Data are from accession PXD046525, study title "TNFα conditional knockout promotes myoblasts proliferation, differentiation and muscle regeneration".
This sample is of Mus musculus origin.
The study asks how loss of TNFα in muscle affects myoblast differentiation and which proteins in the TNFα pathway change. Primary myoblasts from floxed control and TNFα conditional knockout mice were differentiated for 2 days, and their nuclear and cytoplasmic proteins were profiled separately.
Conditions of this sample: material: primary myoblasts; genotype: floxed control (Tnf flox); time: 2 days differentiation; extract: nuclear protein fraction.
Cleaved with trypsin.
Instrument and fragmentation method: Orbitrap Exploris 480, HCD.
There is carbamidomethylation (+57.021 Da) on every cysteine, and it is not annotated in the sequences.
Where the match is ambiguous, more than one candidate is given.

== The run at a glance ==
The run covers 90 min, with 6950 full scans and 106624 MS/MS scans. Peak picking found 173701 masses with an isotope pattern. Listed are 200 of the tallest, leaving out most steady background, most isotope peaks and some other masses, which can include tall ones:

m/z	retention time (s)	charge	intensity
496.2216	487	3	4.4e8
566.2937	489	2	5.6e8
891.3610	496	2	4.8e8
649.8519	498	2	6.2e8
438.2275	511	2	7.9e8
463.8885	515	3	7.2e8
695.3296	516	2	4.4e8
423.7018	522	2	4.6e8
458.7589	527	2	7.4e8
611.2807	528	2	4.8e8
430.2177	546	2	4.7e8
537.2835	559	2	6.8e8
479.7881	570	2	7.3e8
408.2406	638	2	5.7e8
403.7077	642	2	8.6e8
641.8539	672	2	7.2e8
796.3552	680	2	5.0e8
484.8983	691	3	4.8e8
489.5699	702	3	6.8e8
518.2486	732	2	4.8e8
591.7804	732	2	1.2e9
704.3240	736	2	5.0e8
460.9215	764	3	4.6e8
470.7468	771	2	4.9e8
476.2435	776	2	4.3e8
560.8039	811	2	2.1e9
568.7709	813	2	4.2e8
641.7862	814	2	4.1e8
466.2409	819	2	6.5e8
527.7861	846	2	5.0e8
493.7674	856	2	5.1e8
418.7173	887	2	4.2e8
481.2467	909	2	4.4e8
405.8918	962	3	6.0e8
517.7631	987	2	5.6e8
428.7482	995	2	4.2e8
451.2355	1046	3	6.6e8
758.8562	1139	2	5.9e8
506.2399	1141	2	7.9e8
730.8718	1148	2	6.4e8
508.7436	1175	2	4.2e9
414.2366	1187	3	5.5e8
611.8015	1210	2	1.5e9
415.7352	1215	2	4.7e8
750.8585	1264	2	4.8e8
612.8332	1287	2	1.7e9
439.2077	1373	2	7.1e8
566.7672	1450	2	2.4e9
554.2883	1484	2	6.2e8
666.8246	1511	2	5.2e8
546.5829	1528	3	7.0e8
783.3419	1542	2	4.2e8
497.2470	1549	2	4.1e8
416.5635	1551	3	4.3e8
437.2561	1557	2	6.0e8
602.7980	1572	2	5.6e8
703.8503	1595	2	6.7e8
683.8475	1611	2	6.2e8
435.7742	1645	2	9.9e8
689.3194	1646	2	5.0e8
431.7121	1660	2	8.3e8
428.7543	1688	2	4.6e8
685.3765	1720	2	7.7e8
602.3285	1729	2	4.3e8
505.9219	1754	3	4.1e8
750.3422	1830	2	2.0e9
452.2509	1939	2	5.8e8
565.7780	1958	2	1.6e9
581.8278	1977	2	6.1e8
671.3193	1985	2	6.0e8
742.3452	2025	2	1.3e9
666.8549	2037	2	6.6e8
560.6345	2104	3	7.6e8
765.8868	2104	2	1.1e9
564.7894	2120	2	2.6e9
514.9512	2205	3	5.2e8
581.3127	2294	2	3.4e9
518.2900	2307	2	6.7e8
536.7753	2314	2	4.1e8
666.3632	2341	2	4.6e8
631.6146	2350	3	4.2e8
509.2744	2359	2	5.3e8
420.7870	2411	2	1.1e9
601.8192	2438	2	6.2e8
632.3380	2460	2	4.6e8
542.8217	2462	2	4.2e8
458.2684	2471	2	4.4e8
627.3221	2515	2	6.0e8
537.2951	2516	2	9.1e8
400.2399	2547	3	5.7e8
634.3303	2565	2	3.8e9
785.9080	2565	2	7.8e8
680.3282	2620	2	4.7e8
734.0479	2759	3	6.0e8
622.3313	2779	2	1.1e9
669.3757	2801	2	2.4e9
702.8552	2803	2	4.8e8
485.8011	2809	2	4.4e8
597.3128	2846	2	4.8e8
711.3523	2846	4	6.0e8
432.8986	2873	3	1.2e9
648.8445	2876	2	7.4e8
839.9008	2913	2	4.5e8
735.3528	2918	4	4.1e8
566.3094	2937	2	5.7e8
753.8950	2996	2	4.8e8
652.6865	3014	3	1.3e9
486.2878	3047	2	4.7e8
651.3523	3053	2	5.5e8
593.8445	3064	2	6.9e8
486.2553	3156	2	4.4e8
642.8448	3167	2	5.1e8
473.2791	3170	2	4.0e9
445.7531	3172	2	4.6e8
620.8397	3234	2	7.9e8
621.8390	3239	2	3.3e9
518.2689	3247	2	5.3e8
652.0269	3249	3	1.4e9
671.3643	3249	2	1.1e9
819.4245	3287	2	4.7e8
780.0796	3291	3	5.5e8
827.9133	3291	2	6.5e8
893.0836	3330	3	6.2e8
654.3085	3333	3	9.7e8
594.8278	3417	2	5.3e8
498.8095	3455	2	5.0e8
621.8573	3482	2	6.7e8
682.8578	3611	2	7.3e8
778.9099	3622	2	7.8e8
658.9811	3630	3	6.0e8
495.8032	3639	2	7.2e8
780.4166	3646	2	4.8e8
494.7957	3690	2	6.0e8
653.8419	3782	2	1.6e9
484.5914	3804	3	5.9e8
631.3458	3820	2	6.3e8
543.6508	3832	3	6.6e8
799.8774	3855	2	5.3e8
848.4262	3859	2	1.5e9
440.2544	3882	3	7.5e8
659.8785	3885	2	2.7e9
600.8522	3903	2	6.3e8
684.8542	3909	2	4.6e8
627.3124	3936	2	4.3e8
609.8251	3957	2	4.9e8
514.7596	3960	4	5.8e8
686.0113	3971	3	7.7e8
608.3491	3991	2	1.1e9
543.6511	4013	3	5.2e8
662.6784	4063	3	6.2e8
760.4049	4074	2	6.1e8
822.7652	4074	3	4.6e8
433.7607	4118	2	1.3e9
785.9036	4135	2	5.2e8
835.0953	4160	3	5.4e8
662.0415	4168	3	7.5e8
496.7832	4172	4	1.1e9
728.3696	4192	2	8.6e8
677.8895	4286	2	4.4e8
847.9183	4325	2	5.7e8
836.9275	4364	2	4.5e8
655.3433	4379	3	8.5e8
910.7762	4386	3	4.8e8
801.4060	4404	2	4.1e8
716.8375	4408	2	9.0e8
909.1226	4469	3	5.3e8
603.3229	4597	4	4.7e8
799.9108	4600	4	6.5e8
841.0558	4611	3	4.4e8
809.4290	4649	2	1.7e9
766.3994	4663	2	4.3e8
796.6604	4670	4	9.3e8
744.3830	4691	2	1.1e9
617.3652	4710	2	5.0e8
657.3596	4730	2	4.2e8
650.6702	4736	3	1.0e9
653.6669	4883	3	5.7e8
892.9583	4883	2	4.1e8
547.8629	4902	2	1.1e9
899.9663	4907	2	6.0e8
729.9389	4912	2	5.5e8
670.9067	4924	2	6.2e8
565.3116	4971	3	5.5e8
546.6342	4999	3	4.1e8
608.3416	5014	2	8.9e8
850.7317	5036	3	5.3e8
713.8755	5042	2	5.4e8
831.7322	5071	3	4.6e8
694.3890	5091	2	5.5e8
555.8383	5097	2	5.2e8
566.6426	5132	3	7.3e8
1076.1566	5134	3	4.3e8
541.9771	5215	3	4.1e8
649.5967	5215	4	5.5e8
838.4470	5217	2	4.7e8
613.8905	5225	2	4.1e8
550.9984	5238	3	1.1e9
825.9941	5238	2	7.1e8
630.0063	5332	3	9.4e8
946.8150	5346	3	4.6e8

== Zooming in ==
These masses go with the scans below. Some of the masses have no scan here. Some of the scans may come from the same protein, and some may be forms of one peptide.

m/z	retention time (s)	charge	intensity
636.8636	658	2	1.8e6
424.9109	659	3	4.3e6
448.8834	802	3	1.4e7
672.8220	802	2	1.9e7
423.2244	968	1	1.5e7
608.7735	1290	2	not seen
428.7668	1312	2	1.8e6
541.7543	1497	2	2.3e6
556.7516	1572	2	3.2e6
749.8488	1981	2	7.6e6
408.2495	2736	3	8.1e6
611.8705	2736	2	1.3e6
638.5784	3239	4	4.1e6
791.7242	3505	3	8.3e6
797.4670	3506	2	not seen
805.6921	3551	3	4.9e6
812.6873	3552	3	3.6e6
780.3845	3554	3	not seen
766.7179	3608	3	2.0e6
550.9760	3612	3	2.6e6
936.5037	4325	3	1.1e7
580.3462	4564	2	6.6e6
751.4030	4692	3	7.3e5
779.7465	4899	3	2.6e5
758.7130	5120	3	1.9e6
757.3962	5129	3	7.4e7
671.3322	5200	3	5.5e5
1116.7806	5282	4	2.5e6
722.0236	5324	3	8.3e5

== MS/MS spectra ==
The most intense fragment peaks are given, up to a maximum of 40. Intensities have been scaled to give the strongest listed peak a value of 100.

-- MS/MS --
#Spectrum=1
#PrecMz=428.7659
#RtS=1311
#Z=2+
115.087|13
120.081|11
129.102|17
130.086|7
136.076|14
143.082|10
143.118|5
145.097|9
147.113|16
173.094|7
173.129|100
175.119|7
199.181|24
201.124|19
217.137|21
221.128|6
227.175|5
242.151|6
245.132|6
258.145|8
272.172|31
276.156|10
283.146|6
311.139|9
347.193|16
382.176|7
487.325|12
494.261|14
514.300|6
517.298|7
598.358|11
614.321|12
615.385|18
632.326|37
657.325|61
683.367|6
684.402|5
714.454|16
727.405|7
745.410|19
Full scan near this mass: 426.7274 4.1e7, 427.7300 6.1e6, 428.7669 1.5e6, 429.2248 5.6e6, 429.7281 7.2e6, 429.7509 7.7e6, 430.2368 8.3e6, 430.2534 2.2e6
Best match: AAVQALGVK
Conf.: 0.99
From: Fatty acid CoA ligase Acsl3 (Acsl3, Q9CZW4)
Fragment matches: 115.087 a(2); 129.102 y(1)-H2O; 130.086 y(1)-NH3; 143.082 b(2); 147.113 y(1); 242.151 b(3); 487.325 y(5); 598.358 y(6)-NH3; 615.385 y(6); 714.454 y(7)

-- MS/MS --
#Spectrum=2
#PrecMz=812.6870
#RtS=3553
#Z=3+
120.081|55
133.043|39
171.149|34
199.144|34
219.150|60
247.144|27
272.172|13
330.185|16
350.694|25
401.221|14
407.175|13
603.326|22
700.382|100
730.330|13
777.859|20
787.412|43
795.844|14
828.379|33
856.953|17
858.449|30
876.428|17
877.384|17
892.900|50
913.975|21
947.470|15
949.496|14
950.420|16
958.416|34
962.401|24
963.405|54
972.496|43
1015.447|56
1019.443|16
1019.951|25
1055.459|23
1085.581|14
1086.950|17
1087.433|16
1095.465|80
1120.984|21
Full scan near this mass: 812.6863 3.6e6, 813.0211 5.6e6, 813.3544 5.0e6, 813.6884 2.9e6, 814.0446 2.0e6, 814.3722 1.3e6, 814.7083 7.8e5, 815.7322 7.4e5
Best match: VFCNMETGETCINASPMTVPR with a sodium ion in place of a proton (+21.982 Da) (unlocalised)
Conf.: 0.90
From: Collagen alpha-1(III) chain (Col3a1, P08121)
Fragment matches: 120.081 imm(F); 133.043 imm(C(cam)); 219.150 a(2); 247.144 b(2); 272.172 y(2); 350.694 y(6)++; 407.175 b(3); 603.326 y(5); 700.382 y(6); 777.859 y(14)++; 787.412 y(7); 828.379 y(15)++; 858.449 y(8); 892.900 y(16)++; 958.416 y(17)++; 972.496 y(9); 1015.447 y(18)++; 1085.581 y(10); 1086.950 y(19)-NH3++; 1095.465 y(19)++

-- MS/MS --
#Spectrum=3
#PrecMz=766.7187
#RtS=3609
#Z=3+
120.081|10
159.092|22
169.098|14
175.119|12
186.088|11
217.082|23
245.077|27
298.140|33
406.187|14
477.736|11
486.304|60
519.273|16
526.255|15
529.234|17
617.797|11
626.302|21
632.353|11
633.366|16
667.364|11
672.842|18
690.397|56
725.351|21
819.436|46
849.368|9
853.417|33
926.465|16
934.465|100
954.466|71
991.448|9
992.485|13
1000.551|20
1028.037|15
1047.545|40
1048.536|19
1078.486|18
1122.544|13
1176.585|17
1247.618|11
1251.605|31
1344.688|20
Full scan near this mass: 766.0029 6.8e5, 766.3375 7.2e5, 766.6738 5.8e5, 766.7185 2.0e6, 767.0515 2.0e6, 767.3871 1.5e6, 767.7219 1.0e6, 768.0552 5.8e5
Best match: DEAGRPVQTPAEIDEGFPLTR
Conf.: 0.99
From: LOC72520 protein (LOC72520, Q811J2)
Fragment matches: 120.081 imm(F); 169.098 internal-PA; 175.119 y(1); 217.082 a(2); 245.077 b(2); 298.140 internal-PAE; 477.736 b(9)++; 486.304 y(4); 526.255 b(10)++; 529.234 b(5); 617.797 b(12)-NH3++; 626.302 b(6); 633.366 y(5); 672.842 y(12)++; 690.397 y(6); 725.351 b(7); 819.436 y(7); 853.417 b(8); 926.465 a(9); 934.465 y(8); 954.466 b(9); 1047.545 y(9); 1122.544 b(11); 1176.585 y(10); 1247.618 y(11); 1251.605 b(12); 1344.688 y(12)

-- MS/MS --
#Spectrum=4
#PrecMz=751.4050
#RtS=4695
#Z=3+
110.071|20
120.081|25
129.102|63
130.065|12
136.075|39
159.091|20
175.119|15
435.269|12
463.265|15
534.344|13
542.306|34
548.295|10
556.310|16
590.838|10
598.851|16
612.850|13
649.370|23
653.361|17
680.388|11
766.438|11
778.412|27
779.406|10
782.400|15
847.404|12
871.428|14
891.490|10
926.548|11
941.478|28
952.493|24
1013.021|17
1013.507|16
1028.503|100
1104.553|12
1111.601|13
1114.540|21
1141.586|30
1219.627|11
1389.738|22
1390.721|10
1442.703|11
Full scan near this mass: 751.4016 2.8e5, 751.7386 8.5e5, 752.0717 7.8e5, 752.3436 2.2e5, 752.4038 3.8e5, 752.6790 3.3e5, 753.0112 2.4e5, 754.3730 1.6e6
Best match: KVILGHYNWLSYEDVFIR
Conf.: 0.99
From: Fatty acid CoA ligase Acsl3 (Acsl3, Q9CZW4)
Fragment matches: 110.071 imm(H); 120.081 imm(F); 136.075 imm(Y); 159.091 imm(W); 175.119 y(1); 435.269 y(3); 463.265 b(8)++; 534.344 y(4); 556.310 b(9)++; 612.850 b(10)++; 649.370 y(5); 778.412 y(6); 871.428 y(13)++; 941.478 y(7); 1013.021 y(16)++; 1028.503 y(8); 1111.601 b(9); 1141.586 y(9)

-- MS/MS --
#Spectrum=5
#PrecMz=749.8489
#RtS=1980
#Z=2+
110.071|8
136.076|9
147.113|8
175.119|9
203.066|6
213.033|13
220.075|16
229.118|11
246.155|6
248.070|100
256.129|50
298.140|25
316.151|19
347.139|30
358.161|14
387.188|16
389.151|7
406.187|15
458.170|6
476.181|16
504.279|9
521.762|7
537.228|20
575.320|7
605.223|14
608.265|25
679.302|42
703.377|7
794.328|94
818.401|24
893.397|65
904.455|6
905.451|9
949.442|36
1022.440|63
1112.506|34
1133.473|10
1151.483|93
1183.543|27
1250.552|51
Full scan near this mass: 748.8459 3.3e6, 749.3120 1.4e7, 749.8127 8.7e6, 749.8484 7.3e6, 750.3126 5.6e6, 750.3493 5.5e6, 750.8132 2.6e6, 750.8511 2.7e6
Best match: N[Deamidated]SIAYMDQASGNVK
Conf.: 0.98
From: Collagen alpha-1(III) chain (Col3a1, P08121)
Fragment matches: 136.076 imm(Y); 147.113 y(1); 203.066 b(2); 298.140 b(3)-H2O; 316.151 b(3); 387.188 b(4); 504.279 y(5); 575.320 y(6); 703.377 y(7); 818.401 y(8); 949.442 y(9); 1112.506 y(10); 1183.543 y(11)

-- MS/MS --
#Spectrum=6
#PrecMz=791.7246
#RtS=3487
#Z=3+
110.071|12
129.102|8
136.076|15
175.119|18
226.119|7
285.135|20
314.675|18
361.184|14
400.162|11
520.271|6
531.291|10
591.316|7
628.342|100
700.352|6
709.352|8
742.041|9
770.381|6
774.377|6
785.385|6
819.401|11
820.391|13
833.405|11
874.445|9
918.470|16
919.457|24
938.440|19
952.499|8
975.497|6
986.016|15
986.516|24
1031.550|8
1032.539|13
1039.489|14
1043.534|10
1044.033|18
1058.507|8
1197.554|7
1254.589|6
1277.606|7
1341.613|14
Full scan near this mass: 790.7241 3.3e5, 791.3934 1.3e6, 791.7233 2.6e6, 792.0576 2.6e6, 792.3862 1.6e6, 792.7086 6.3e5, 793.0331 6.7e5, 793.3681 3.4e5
Best match: KDLYANNVLSGGTTM[Oxidation]YPGIADR selected as M+1
Conf.: 0.85
From: Actin, alpha cardiac muscle 1 (Actc1, P68033) (or a close relative)
Fragment matches: 136.076 imm(Y); 175.119 y(1); 226.119 b(2)-H2O; 314.675 y(6)++; 361.184 y(3); 520.271 b(4); 531.291 y(5); 591.316 b(5); 628.342 y(6); 709.352 b(14)-NH3++; 774.377 y(7)-NH3; 785.385 parent-H2O+++; 819.401 b(7); 874.445 y(8)-CH4SO; 918.470 b(8); 938.440 y(8); 975.497 y(9)-CH4SO; 1031.550 b(9); 1039.489 y(9); 1197.554 y(11); 1254.589 y(12); 1277.606 y(13)-CH4SO; 1341.613 y(13)

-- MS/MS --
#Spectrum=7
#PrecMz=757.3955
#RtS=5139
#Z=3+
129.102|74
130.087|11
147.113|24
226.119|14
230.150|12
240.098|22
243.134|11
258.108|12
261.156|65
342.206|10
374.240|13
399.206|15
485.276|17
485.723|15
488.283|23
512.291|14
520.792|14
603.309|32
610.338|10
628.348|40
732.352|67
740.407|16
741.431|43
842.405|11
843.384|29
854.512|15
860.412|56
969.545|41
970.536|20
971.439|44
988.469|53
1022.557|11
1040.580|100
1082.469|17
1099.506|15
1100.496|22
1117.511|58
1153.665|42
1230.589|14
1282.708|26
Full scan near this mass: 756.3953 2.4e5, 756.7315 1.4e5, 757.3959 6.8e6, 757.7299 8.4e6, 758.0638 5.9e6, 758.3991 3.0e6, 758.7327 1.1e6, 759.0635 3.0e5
Best match: KTPMGIILDALEQQEDNINK
Conf.: 0.99
From: PRA1 family protein 3 (Arl6ip5, Q8R5J9)
Fragment matches: 129.102 y(1)-H2O; 130.087 y(1)-NH3; 147.113 y(1); 230.150 b(2); 240.098 internal-EQ-H2O; 243.134 internal-LE; 258.108 internal-EQ; 261.156 y(2); 374.240 y(3); 399.206 internal-PMGI; 485.276 b(9)++; 488.283 y(4); 512.291 internal-PMGII; 520.792 b(10)++; 603.309 y(5); 610.338 b(6)-H2O; 628.348 b(6); 732.352 y(6); 741.431 b(7); 842.405 y(7)-H2O; 843.384 y(7)-NH3; 854.512 b(8); 860.412 y(7); 969.545 b(9); 971.439 y(8)-NH3; 988.469 y(8); 1040.580 b(10); 1099.506 y(9)-H2O; 1117.511 y(9); 1153.665 b(11); 1230.589 y(10); 1282.708 b(12)

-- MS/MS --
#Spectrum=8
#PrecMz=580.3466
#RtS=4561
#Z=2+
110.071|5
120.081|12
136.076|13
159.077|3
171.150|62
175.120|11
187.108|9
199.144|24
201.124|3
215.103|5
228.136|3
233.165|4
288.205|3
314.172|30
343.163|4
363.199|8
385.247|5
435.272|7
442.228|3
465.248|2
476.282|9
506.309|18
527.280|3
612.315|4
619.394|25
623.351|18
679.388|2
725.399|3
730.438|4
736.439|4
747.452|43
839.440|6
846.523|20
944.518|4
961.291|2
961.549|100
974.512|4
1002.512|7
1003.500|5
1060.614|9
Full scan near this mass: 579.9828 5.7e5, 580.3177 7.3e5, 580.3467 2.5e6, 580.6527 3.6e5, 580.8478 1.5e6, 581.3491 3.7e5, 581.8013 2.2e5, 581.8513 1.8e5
Best match: VVDVQLAFLR
Conf.: 0.99
From: Collagen alpha-1(III) chain (Col3a1, P08121)
Fragment matches: 120.081 imm(F); 171.150 a(2); 175.120 y(1); 187.108 internal-VD-CO; 199.144 b(2); 215.103 internal-VD; 228.136 internal-VQ; 288.205 y(2); 314.172 b(3); 343.163 internal-DVQ; 435.272 y(3); 442.228 internal-VDVQ; 506.309 y(4); 619.394 y(5); 747.452 y(6); 846.523 y(7); 944.518 y(8)-NH3; 961.549 y(8); 1060.614 y(9)

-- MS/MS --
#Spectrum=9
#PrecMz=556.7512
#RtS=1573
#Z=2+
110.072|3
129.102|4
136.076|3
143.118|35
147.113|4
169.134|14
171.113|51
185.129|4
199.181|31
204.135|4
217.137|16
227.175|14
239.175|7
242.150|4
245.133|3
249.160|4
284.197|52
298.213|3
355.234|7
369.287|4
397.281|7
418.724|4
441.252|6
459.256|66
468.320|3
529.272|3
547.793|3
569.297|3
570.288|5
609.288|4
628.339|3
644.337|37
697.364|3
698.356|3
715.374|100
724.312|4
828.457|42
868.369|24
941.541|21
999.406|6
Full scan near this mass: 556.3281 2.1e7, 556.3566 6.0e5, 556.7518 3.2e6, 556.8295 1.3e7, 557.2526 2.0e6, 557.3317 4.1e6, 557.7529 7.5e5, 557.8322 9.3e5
Best match: LMGSN[Deamidated]EGEFK
Conf.: 0.75
From: Collagen alpha-1(III) chain (Col3a1, P08121), if the peptide is right
Fragment matches: 129.102 y(1)-H2O; 147.113 y(1); 217.137 a(2); 245.133 b(2); 609.288 y(5); 724.312 y(6); 868.369 y(8); 999.406 y(9)

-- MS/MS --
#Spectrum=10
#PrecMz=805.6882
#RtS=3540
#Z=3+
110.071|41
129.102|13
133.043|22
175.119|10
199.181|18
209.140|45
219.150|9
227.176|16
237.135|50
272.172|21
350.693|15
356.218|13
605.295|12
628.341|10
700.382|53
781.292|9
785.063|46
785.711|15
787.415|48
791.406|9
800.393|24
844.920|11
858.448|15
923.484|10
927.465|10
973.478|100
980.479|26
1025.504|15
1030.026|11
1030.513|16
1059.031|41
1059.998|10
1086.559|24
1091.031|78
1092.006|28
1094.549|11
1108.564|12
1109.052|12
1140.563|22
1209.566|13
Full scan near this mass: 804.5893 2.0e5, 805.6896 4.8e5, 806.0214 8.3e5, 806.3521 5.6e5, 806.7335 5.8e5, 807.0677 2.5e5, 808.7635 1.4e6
Against scan 2, this peptide measures about 21.00 Da lighter. The peaks in common include that scan's y(2), y(6), y(6)++, y(7) and y(8).
Best match: VFCNMETGETCIN[Deamidated]ASPMTVPR
Conf.: 0.90
From: Collagen alpha-1(III) chain (Col3a1, P08121)
Fragment matches: 133.043 imm(C(cam)); 175.119 y(1); 219.150 a(2); 272.172 y(2); 350.693 y(6)++; 700.382 y(6); 781.292 b(6); 787.415 y(7); 858.448 y(8); 973.478 y(9); 1086.559 y(10)

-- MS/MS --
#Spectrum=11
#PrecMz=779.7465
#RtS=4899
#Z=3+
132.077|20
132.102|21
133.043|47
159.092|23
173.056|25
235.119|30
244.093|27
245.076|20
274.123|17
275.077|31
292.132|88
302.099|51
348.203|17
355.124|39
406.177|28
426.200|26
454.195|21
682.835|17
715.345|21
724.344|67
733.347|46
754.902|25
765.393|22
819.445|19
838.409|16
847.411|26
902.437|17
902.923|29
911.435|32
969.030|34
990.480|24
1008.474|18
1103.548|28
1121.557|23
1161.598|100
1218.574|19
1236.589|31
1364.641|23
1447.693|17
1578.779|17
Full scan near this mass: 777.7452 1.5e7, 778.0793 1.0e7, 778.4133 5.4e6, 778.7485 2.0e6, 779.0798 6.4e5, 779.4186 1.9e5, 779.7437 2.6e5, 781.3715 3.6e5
Best match: GDEVTITLPHIPGSTPPMTVFK
Conf.: 0.90
From: ELL-associated factor 1 (Eaf1, Q9D4C5)
Fragment matches: 173.056 b(2); 302.099 b(3); 348.203 internal-LPH; 754.902 y(14)++; 819.445 y(7); 969.030 y(18)++; 1161.598 y(11)
Probably co-isolated: EENVGLHQTLDQTLNELNCI, charge 3, m/z 780.71; its peaks: 132.102 y(1); 292.132 y(2); 406.177 y(3); 1008.474 b(9); 1121.557 b(10); 1236.589 b(11); 1364.641 b(12); 1578.779 b(14)

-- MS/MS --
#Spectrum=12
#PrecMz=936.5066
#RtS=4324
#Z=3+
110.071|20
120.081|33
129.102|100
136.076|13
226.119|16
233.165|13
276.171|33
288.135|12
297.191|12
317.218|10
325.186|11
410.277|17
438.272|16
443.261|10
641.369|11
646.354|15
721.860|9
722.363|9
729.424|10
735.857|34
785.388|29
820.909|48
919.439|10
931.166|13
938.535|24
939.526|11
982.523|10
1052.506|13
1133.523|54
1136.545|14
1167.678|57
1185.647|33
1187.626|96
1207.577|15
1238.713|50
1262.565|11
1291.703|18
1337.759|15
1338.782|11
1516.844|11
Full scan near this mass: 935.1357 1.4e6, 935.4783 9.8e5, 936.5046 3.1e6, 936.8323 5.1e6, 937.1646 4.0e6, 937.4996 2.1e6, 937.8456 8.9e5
Best match: ASFKPAEDLCTLHVAPILDNQAVAVK
Conf.: 0.90
From: Podocalyxin (Podxl, Q9R0M4)
Fragment matches: 110.071 imm(H); 120.081 imm(F); 129.102 y(1)-H2O; 276.171 internal-FK; 288.135 b(3)-H2O; 297.191 internal-KPA; 317.218 y(3); 729.424 y(7); 735.857 b(13)++; 785.388 b(14)++; 820.909 b(15)++; 939.526 y(9)-H2O; 982.523 b(18)++; 1167.678 y(11); 1187.626 y(22)++; 1238.713 y(12)

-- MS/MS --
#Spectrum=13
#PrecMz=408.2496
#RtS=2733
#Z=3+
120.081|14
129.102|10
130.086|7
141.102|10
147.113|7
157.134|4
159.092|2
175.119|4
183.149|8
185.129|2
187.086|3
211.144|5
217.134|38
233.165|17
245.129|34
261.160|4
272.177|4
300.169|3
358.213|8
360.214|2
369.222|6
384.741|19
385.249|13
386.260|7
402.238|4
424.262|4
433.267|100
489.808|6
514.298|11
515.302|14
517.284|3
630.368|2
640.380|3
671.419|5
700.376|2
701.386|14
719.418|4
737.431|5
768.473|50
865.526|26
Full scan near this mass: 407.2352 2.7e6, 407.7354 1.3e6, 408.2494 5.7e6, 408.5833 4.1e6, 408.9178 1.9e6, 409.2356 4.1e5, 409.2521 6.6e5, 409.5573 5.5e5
Best match: PFLPPLRPGTK
Conf.: 0.99
From: LOC72520 protein (LOC72520, Q811J2)
Fragment matches: 120.081 imm(F); 129.102 y(1)-H2O; 130.086 y(1)-NH3; 147.113 y(1); 183.149 internal-LP-CO; 211.144 internal-LP; 217.134 a(2); 233.165 internal-FL-CO; 245.129 b(2); 261.160 internal-FL; 358.213 b(3); 384.741 y(7)++; 402.238 y(4); 424.262 y(8)-H2O++; 433.267 y(8)++; 489.808 y(9)++; 671.419 y(6); 768.473 y(7); 865.526 y(8)

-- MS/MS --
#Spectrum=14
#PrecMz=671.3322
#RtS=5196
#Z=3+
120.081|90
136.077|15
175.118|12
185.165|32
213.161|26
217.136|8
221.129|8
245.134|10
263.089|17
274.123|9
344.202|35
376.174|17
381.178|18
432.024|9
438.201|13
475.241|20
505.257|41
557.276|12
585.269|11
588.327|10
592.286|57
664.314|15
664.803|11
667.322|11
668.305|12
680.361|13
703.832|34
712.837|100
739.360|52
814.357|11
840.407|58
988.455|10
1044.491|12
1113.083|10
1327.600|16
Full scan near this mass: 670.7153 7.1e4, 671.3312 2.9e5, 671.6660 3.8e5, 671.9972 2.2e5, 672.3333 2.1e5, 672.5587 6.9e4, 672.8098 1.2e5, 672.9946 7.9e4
Best match: VLMMLPPGEGFTFSGICR
Conf.: 0.99
From: Polynucleotide 5'-hydroxyl-kinase NOL9 (Nol9, Q3TZX8)
Fragment matches: 120.081 imm(F); 175.118 y(1); 185.165 a(2); 213.161 b(2); 217.136 internal-LM-CO; 245.134 internal-LM; 263.089 internal-MM; 274.123 internal-IC; 344.202 b(3); 376.174 internal-LMM; 381.178 internal-PPGE; 438.201 internal-PPGEG; 475.241 b(4); 505.257 y(4); 585.269 internal-PPGEGF; 588.327 b(5); 592.286 y(5); 664.314 y(12)++; 703.832 y(13)-H2O++; 712.837 y(13)++; 739.360 y(6); 840.407 y(7); 1044.491 y(9); 1327.600 y(12)

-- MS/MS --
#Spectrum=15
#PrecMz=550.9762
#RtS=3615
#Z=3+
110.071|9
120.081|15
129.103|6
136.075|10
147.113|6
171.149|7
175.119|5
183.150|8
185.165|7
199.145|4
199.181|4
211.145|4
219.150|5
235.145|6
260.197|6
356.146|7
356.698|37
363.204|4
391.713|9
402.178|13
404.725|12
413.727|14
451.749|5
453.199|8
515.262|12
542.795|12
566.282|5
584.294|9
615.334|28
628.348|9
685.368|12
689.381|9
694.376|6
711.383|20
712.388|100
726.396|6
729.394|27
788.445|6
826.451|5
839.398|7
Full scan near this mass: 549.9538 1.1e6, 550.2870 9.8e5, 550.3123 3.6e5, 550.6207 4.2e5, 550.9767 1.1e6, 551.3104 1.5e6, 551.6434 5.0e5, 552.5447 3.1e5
Best match: TYHILTPLPPEELK
Conf.: 0.99
From: Polynucleotide 5'-hydroxyl-kinase NOL9 (Nol9, Q3TZX8)
Fragment matches: 110.071 imm(H); 129.103 y(1)-H2O; 136.075 imm(Y); 147.113 y(1); 183.150 internal-PL-CO; 211.145 internal-PL; 260.197 y(2); 356.146 internal-PEE; 356.698 y(6)++; 402.178 b(3); 404.725 b(7)-H2O++; 413.727 b(7)++; 453.199 internal-PPEE; 515.262 b(4); 566.282 internal-PPEEL; 615.334 y(5); 628.348 b(5); 694.376 y(6)-H2O; 711.383 b(6)-H2O; 712.388 y(6); 729.394 b(6); 826.451 b(7)

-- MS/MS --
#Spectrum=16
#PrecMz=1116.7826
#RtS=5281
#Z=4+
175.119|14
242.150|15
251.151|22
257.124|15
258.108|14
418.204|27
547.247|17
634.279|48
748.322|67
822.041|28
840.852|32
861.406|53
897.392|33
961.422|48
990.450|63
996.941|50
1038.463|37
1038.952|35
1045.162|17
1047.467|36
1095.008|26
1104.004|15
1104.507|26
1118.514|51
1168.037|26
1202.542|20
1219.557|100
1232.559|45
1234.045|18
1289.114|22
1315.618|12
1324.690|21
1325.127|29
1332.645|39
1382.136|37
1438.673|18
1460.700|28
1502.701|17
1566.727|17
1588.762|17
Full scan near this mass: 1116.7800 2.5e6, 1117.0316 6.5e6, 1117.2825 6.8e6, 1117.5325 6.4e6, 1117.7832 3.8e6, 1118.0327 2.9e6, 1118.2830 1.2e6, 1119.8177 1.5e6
Best match: IHQMEENQHSTSEELQATLQELADLQQITQELNSENER
Conf.: 0.99
From: Cytospin-A (Specc1l, Q2KN98)
Fragment matches: 175.119 y(1); 242.150 internal-LQ; 251.151 b(2); 257.124 internal-QQ; 258.108 internal-QE; 418.204 y(3); 547.247 y(4); 634.279 y(5); 748.322 y(6); 822.041 b(21)+++; 840.852 b(14)++; 861.406 y(7); 897.392 b(15)++; 961.422 b(16)++; 990.450 y(8); 996.941 b(17)++; 1038.463 b(18)-H2O++; 1038.952 b(18)-NH3++; 1047.467 b(18)++; 1095.008 b(19)-H2O++; 1104.004 b(19)++; 1104.507 b(19)++ isotope; 1118.514 y(9); 1168.037 b(20)++; 1219.557 y(10); 1232.559 b(21)++; 1315.618 y(11)-NH3; 1332.645 y(11); 1382.136 b(24)++; 1438.673 b(25)++; 1460.700 y(12); 1502.701 b(26)++; 1566.727 b(27)++; 1588.762 y(13)

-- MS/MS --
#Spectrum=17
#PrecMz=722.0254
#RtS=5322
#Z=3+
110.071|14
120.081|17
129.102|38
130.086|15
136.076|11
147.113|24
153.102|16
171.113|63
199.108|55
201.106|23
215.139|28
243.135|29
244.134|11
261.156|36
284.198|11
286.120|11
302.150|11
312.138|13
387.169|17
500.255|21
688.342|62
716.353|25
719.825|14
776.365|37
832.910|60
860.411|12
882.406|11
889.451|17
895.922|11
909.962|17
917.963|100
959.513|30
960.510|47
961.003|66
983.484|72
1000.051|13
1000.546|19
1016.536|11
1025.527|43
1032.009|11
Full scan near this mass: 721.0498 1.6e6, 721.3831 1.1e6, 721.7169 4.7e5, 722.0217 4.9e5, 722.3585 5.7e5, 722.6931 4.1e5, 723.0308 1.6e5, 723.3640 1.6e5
Against scan 7, this peptide measures about 106.11 Da lighter. Shared peaks include scan 7's y(1), y(2) and y(7).
Best match: TPMGIILDALEQQEDNINK with a sodium ion in place of a proton (+21.982 Da); the site is not settled
Conf.: 0.90
From: PRA1 family protein 3 (Arl6ip5, Q8R5J9)
Fragment matches: 129.102 y(1)-H2O; 130.086 y(1)-NH3; 147.113 y(1); 171.113 a(2); 199.108 b(2); 261.156 y(2); 284.198 internal-GII; 286.120 internal-PMG; 302.150 a(3); 312.138 b(3)-H2O; 387.169 b(4); 500.255 b(5); 688.342 y(18)+++; 716.353 parent-NH3+++; 719.825 y(12)++; 776.365 y(13)++; 832.910 y(14)++; 860.411 y(7); 889.451 y(15)++; 917.963 y(16)++; 983.484 y(17)++; 1032.009 y(18)++

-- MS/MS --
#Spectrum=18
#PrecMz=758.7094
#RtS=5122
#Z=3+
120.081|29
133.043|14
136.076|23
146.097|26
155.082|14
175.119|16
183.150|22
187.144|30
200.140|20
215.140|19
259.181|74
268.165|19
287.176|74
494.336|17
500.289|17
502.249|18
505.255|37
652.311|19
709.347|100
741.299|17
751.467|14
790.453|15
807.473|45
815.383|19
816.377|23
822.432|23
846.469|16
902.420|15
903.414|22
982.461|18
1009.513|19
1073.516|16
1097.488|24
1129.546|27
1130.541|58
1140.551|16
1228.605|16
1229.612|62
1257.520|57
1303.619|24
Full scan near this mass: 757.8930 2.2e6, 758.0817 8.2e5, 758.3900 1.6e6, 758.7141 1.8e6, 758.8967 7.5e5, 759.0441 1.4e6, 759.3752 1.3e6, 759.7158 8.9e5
Best match: GPILLAQNPICDCLGFGICR
Conf.: 0.99
From: Polynucleotide 5'-hydroxyl-kinase NOL9 (Nol9, Q3TZX8)
Fragment matches: 120.081 imm(F); 133.043 imm(C(cam)); 155.082 b(2); 175.119 y(1); 268.165 b(3); 494.336 b(5); 505.255 y(4); 709.347 y(6); 790.453 b(8)-NH3; 807.473 b(8); 822.432 y(7); 982.461 y(8); 1097.488 y(9); 1257.520 y(10)

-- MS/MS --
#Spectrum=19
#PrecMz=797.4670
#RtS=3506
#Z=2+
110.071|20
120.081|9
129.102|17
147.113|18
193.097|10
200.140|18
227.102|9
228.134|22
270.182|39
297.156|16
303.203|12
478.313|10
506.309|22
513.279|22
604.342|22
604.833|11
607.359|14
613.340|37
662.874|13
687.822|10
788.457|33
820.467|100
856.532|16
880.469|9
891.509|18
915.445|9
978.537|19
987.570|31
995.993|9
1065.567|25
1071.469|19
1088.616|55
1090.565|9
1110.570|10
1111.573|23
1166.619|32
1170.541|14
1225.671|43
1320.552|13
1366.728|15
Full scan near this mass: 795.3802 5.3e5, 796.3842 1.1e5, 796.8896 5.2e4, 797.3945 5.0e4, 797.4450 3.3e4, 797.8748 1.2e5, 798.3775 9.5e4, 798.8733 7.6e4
Best match: GVIVHTMAAVQALGVK
Conf.: 0.90
From: Fatty acid CoA ligase Acsl3 (Acsl3, Q9CZW4)
Fragment matches: 110.071 imm(H); 129.102 a(2); 147.113 y(1); 200.140 internal-VQ-CO; 228.134 internal-VQ; 270.182 b(3); 303.203 y(3); 478.313 a(5); 506.309 b(5); 604.342 y(12)-H2O++; 604.833 y(12)-NH3++; 607.359 b(6); 613.340 y(12)++; 662.874 y(13)++; 788.457 parent-H2O++; 856.532 y(9); 880.469 b(9); 987.570 y(10); 1088.616 y(11); 1090.565 b(11)-NH3; 1225.671 y(12)

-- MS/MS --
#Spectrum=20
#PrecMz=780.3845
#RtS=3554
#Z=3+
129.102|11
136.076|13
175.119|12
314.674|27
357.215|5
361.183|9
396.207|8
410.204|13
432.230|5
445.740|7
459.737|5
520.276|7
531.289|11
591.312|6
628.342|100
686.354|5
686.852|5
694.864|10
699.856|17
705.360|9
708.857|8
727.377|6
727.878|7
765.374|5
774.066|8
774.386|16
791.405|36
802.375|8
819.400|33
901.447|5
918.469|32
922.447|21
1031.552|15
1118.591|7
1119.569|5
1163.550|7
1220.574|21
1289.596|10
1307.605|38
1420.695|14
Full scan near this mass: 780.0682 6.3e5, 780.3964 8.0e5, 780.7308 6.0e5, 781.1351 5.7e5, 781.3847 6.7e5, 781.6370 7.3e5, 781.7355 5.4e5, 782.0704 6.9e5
Best match: no reliable match

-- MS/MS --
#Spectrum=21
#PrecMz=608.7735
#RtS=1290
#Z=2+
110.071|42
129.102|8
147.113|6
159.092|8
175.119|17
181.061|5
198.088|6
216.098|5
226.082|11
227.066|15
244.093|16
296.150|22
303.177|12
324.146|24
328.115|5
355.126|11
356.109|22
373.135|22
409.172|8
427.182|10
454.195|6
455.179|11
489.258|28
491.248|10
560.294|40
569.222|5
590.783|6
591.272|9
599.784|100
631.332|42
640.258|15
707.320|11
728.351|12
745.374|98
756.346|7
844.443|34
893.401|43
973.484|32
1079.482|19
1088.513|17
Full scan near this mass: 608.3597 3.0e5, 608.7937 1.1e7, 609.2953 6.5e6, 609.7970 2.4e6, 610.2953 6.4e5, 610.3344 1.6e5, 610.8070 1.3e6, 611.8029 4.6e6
Best match: HWWTDSGAEK
Conf.: 0.99
From: Collagen alpha-1(III) chain (Col3a1, P08121)
Fragment matches: 110.071 imm(H); 129.102 y(1)-H2O; 147.113 y(1); 159.092 imm(W); 198.088 internal-SGA-H2O; 216.098 internal-SGA; 296.150 a(2); 324.146 b(2); 491.248 y(5); 707.320 y(7); 893.401 y(8); 1079.482 y(9)

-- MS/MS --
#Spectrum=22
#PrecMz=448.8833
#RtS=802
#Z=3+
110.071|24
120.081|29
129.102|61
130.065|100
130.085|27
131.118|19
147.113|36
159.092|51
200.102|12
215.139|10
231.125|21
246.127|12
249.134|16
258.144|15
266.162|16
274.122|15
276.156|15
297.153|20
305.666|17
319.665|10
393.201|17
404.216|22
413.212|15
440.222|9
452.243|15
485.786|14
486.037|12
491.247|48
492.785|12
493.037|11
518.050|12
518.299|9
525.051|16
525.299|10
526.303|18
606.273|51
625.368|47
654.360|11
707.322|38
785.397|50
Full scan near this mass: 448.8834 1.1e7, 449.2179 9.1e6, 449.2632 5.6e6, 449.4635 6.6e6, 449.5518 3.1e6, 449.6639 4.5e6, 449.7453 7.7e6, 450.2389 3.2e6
Relative to scan 21, this peptide measures about 128.10 Da heavier. The peaks in common include scan 21's y(1), y(5) and y(7). Moved by the same mass: that scan's b(2) to 452.243 (b(3) here).
Best match: KHWWTDSGAEK
Conf.: 0.99
From: Collagen alpha-1(III) chain (Col3a1, P08121)
Fragment matches: 110.071 imm(H); 129.102 y(1)-H2O; 130.085 y(1)-NH3; 147.113 y(1); 159.092 imm(W); 246.127 y(5)++; 249.134 b(2)-NH3; 258.144 y(2)-H2O; 266.162 b(2); 276.156 y(2); 319.665 b(4)++; 404.216 y(4); 452.243 b(3); 491.247 y(5); 606.273 y(6); 707.322 y(7)
Probably co-isolated: LCVLHEK, charge 2, m/z 449.75; its peaks: 274.122 b(2); 413.212 y(3); 526.303 y(4); 625.368 y(5); 785.397 y(6)

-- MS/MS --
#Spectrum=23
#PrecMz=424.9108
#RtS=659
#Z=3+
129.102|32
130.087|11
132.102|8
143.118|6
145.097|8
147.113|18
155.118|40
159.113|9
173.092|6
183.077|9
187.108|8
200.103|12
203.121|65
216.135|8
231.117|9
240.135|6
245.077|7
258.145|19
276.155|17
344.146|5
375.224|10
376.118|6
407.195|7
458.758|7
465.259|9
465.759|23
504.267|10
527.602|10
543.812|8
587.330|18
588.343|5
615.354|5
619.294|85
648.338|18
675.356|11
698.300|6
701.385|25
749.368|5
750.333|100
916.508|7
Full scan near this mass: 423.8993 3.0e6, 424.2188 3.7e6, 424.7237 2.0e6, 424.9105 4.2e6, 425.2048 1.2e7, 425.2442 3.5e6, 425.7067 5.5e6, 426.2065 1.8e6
Best match: VSGISKPQTVEK
Conf.: 0.99
From: Cytospin-A (Specc1l, Q2KN98)
Fragment matches: 129.102 y(1)-H2O; 130.087 y(1)-NH3; 147.113 y(1); 159.113 a(2); 187.108 b(2); 216.135 a(3); 258.145 y(2)-H2O; 276.155 y(2); 375.224 y(3); 458.758 y(8)++; 543.812 y(10)++; 587.330 y(11)++; 701.385 y(6); 916.508 y(8)

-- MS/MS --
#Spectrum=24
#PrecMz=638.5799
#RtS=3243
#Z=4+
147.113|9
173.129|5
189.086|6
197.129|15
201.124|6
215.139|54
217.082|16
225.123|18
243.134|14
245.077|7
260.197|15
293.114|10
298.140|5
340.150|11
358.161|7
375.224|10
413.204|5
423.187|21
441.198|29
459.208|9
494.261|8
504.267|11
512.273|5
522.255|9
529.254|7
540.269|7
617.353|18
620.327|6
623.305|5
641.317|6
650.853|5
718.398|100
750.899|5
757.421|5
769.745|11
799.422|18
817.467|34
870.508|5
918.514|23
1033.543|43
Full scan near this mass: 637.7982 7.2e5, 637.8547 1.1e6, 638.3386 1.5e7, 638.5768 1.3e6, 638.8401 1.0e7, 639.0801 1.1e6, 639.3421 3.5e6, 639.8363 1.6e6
Best match: DEAGRPVQTPAEIDEGFPLTRPR
Conf.: 0.60
From: LOC72520 protein (LOC72520, Q811J2), if the peptide is right
Fragment matches: 217.082 a(2); 245.077 b(2); 650.853 y(11)++; 750.899 y(13)++; 769.745 y(21)+++; 799.422 y(14)++
Probably co-isolated: ELDTVTLEDIK, charge 2, m/z 638.34; its peaks: 147.113 y(1); 243.134 b(2); 260.197 y(2); 358.161 b(3); 375.224 y(3); 459.208 b(4); 504.267 y(4); 617.353 y(5); 718.398 y(6); 817.467 y(7); 918.514 y(8); 1033.543 y(9)

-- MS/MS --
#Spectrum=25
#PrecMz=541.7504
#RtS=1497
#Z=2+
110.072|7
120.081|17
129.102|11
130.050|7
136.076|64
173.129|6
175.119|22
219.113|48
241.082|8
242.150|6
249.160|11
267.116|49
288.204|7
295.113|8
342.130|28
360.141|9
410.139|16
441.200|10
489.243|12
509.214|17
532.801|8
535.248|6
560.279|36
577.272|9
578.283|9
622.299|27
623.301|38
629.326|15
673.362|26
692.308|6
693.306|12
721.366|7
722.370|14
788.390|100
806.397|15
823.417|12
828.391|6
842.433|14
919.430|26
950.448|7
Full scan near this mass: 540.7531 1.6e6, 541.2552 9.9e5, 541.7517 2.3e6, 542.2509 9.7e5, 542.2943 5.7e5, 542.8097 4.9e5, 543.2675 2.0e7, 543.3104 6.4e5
Best match: YMDLAENAR
Conf.: 0.99
From: Cytospin-A (Specc1l, Q2KN98)
Fragment matches: 136.076 imm(Y); 175.119 y(1); 267.116 a(2); 295.113 b(2); 410.139 b(3); 489.243 y(4); 560.279 y(5); 673.362 y(6); 788.390 y(7); 919.430 y(8)

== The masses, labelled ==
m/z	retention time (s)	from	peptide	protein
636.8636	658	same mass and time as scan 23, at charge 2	VSGISKPQTVEK	Specc1l
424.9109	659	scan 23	VSGISKPQTVEK	Specc1l
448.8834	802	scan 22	KHWWTDSGAEK	Col3a1
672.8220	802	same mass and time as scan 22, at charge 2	KHWWTDSGAEK	Col3a1
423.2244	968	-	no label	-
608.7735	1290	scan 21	HWWTDSGAEK	Col3a1
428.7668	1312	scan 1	AAVQALGVK	Acsl3
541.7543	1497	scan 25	YMDLAENAR	Specc1l
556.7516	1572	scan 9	LMGSN[Deamidated]EGEFK (uncertain)	Col3a1, if the peptide is right
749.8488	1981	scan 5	N[Deamidated]SIAYMDQASGNVK	Col3a1
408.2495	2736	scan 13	PFLPPLRPGTK	LOC72520 protein (Q811J2)
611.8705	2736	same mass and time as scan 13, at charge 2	PFLPPLRPGTK	LOC72520 protein (Q811J2)
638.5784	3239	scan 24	DEAGRPVQTPAEIDEGFPLTRPR (uncertain)	LOC72520 protein (Q811J2), if the peptide is right
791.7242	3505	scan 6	KDLYANNVLSGGTTM[Oxidation]YPGIADR selected as M+1	Actc1 (or a close relative)
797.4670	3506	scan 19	GVIVHTMAAVQALGVK	Acsl3
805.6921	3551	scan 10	VFCNMETGETCIN[Deamidated]ASPMTVPR	Col3a1
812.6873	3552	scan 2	VFCNMETGETCINASPMTVPR, carrying a sodium ion in place of a proton (+21.982 Da) at an undetermined site	Col3a1
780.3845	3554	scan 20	no label	-
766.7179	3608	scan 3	DEAGRPVQTPAEIDEGFPLTR	LOC72520 protein (Q811J2)
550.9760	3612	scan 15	TYHILTPLPPEELK	Nol9
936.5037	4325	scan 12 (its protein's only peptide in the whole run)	ASFKPAEDLCTLHVAPILDNQAVAVK	Podxl (rests on one peptide)
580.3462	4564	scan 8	VVDVQLAFLR	Col3a1
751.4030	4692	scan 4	KVILGHYNWLSYEDVFIR	Acsl3
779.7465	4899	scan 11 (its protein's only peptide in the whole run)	GDEVTITLPHIPGSTPPMTVFK	Eaf1 (rests on one peptide)
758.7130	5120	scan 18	GPILLAQNPICDCLGFGICR	Nol9
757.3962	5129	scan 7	KTPMGIILDALEQQEDNINK	Arl6ip5
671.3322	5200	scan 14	VLMMLPPGEGFTFSGICR	Nol9
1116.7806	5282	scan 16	IHQMEENQHSTSEELQATLQELADLQQITQELNSENER	Specc1l
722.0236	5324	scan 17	TPMGIILDALEQQEDNINK, carrying a sodium ion in place of a proton (+21.982 Da) at an undetermined site	Arl6ip5

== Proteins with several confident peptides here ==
- Scans 1, 4 and 19: 3 peptides of Fatty acid CoA ligase Acsl3 (Acsl3, Q9CZW4). These scans cover residues 126-143 and 250-265 of its 720 residues.
- Scans 2, 5, 8, 10, 21 and 22: 5 peptides of Collagen alpha-1(III) chain (Col3a1, P08121). These scans cover residues 1290-1321, 1347-1356 and 1372-1385 of its 1464 residues. Scan 9 may belong here too.
- Scans 3 and 13: 2 peptides of LOC72520 protein (LOC72520, Q811J2). These scans cover residues 148-158 and 344-364 of its 496 residues. Scan 24 may belong here too.
- Scans 7 and 17: 2 peptides of PRA1 family protein 3 (Arl6ip5, Q8R5J9). These scans cover residues 159-178 of its 188 residues.
- Scans 14, 15 and 18: 3 peptides of Polynucleotide 5'-hydroxyl-kinase NOL9 (Nol9, Q3TZX8). These scans cover residues 143-160, 610-629 and 637-650 of its 714 residues.
- Scans 16, 23 and 25: 3 peptides of Cytospin-A (Specc1l, Q2KN98). These scans cover residues 14-25, 401-438 and 496-504 of its 1118 residues.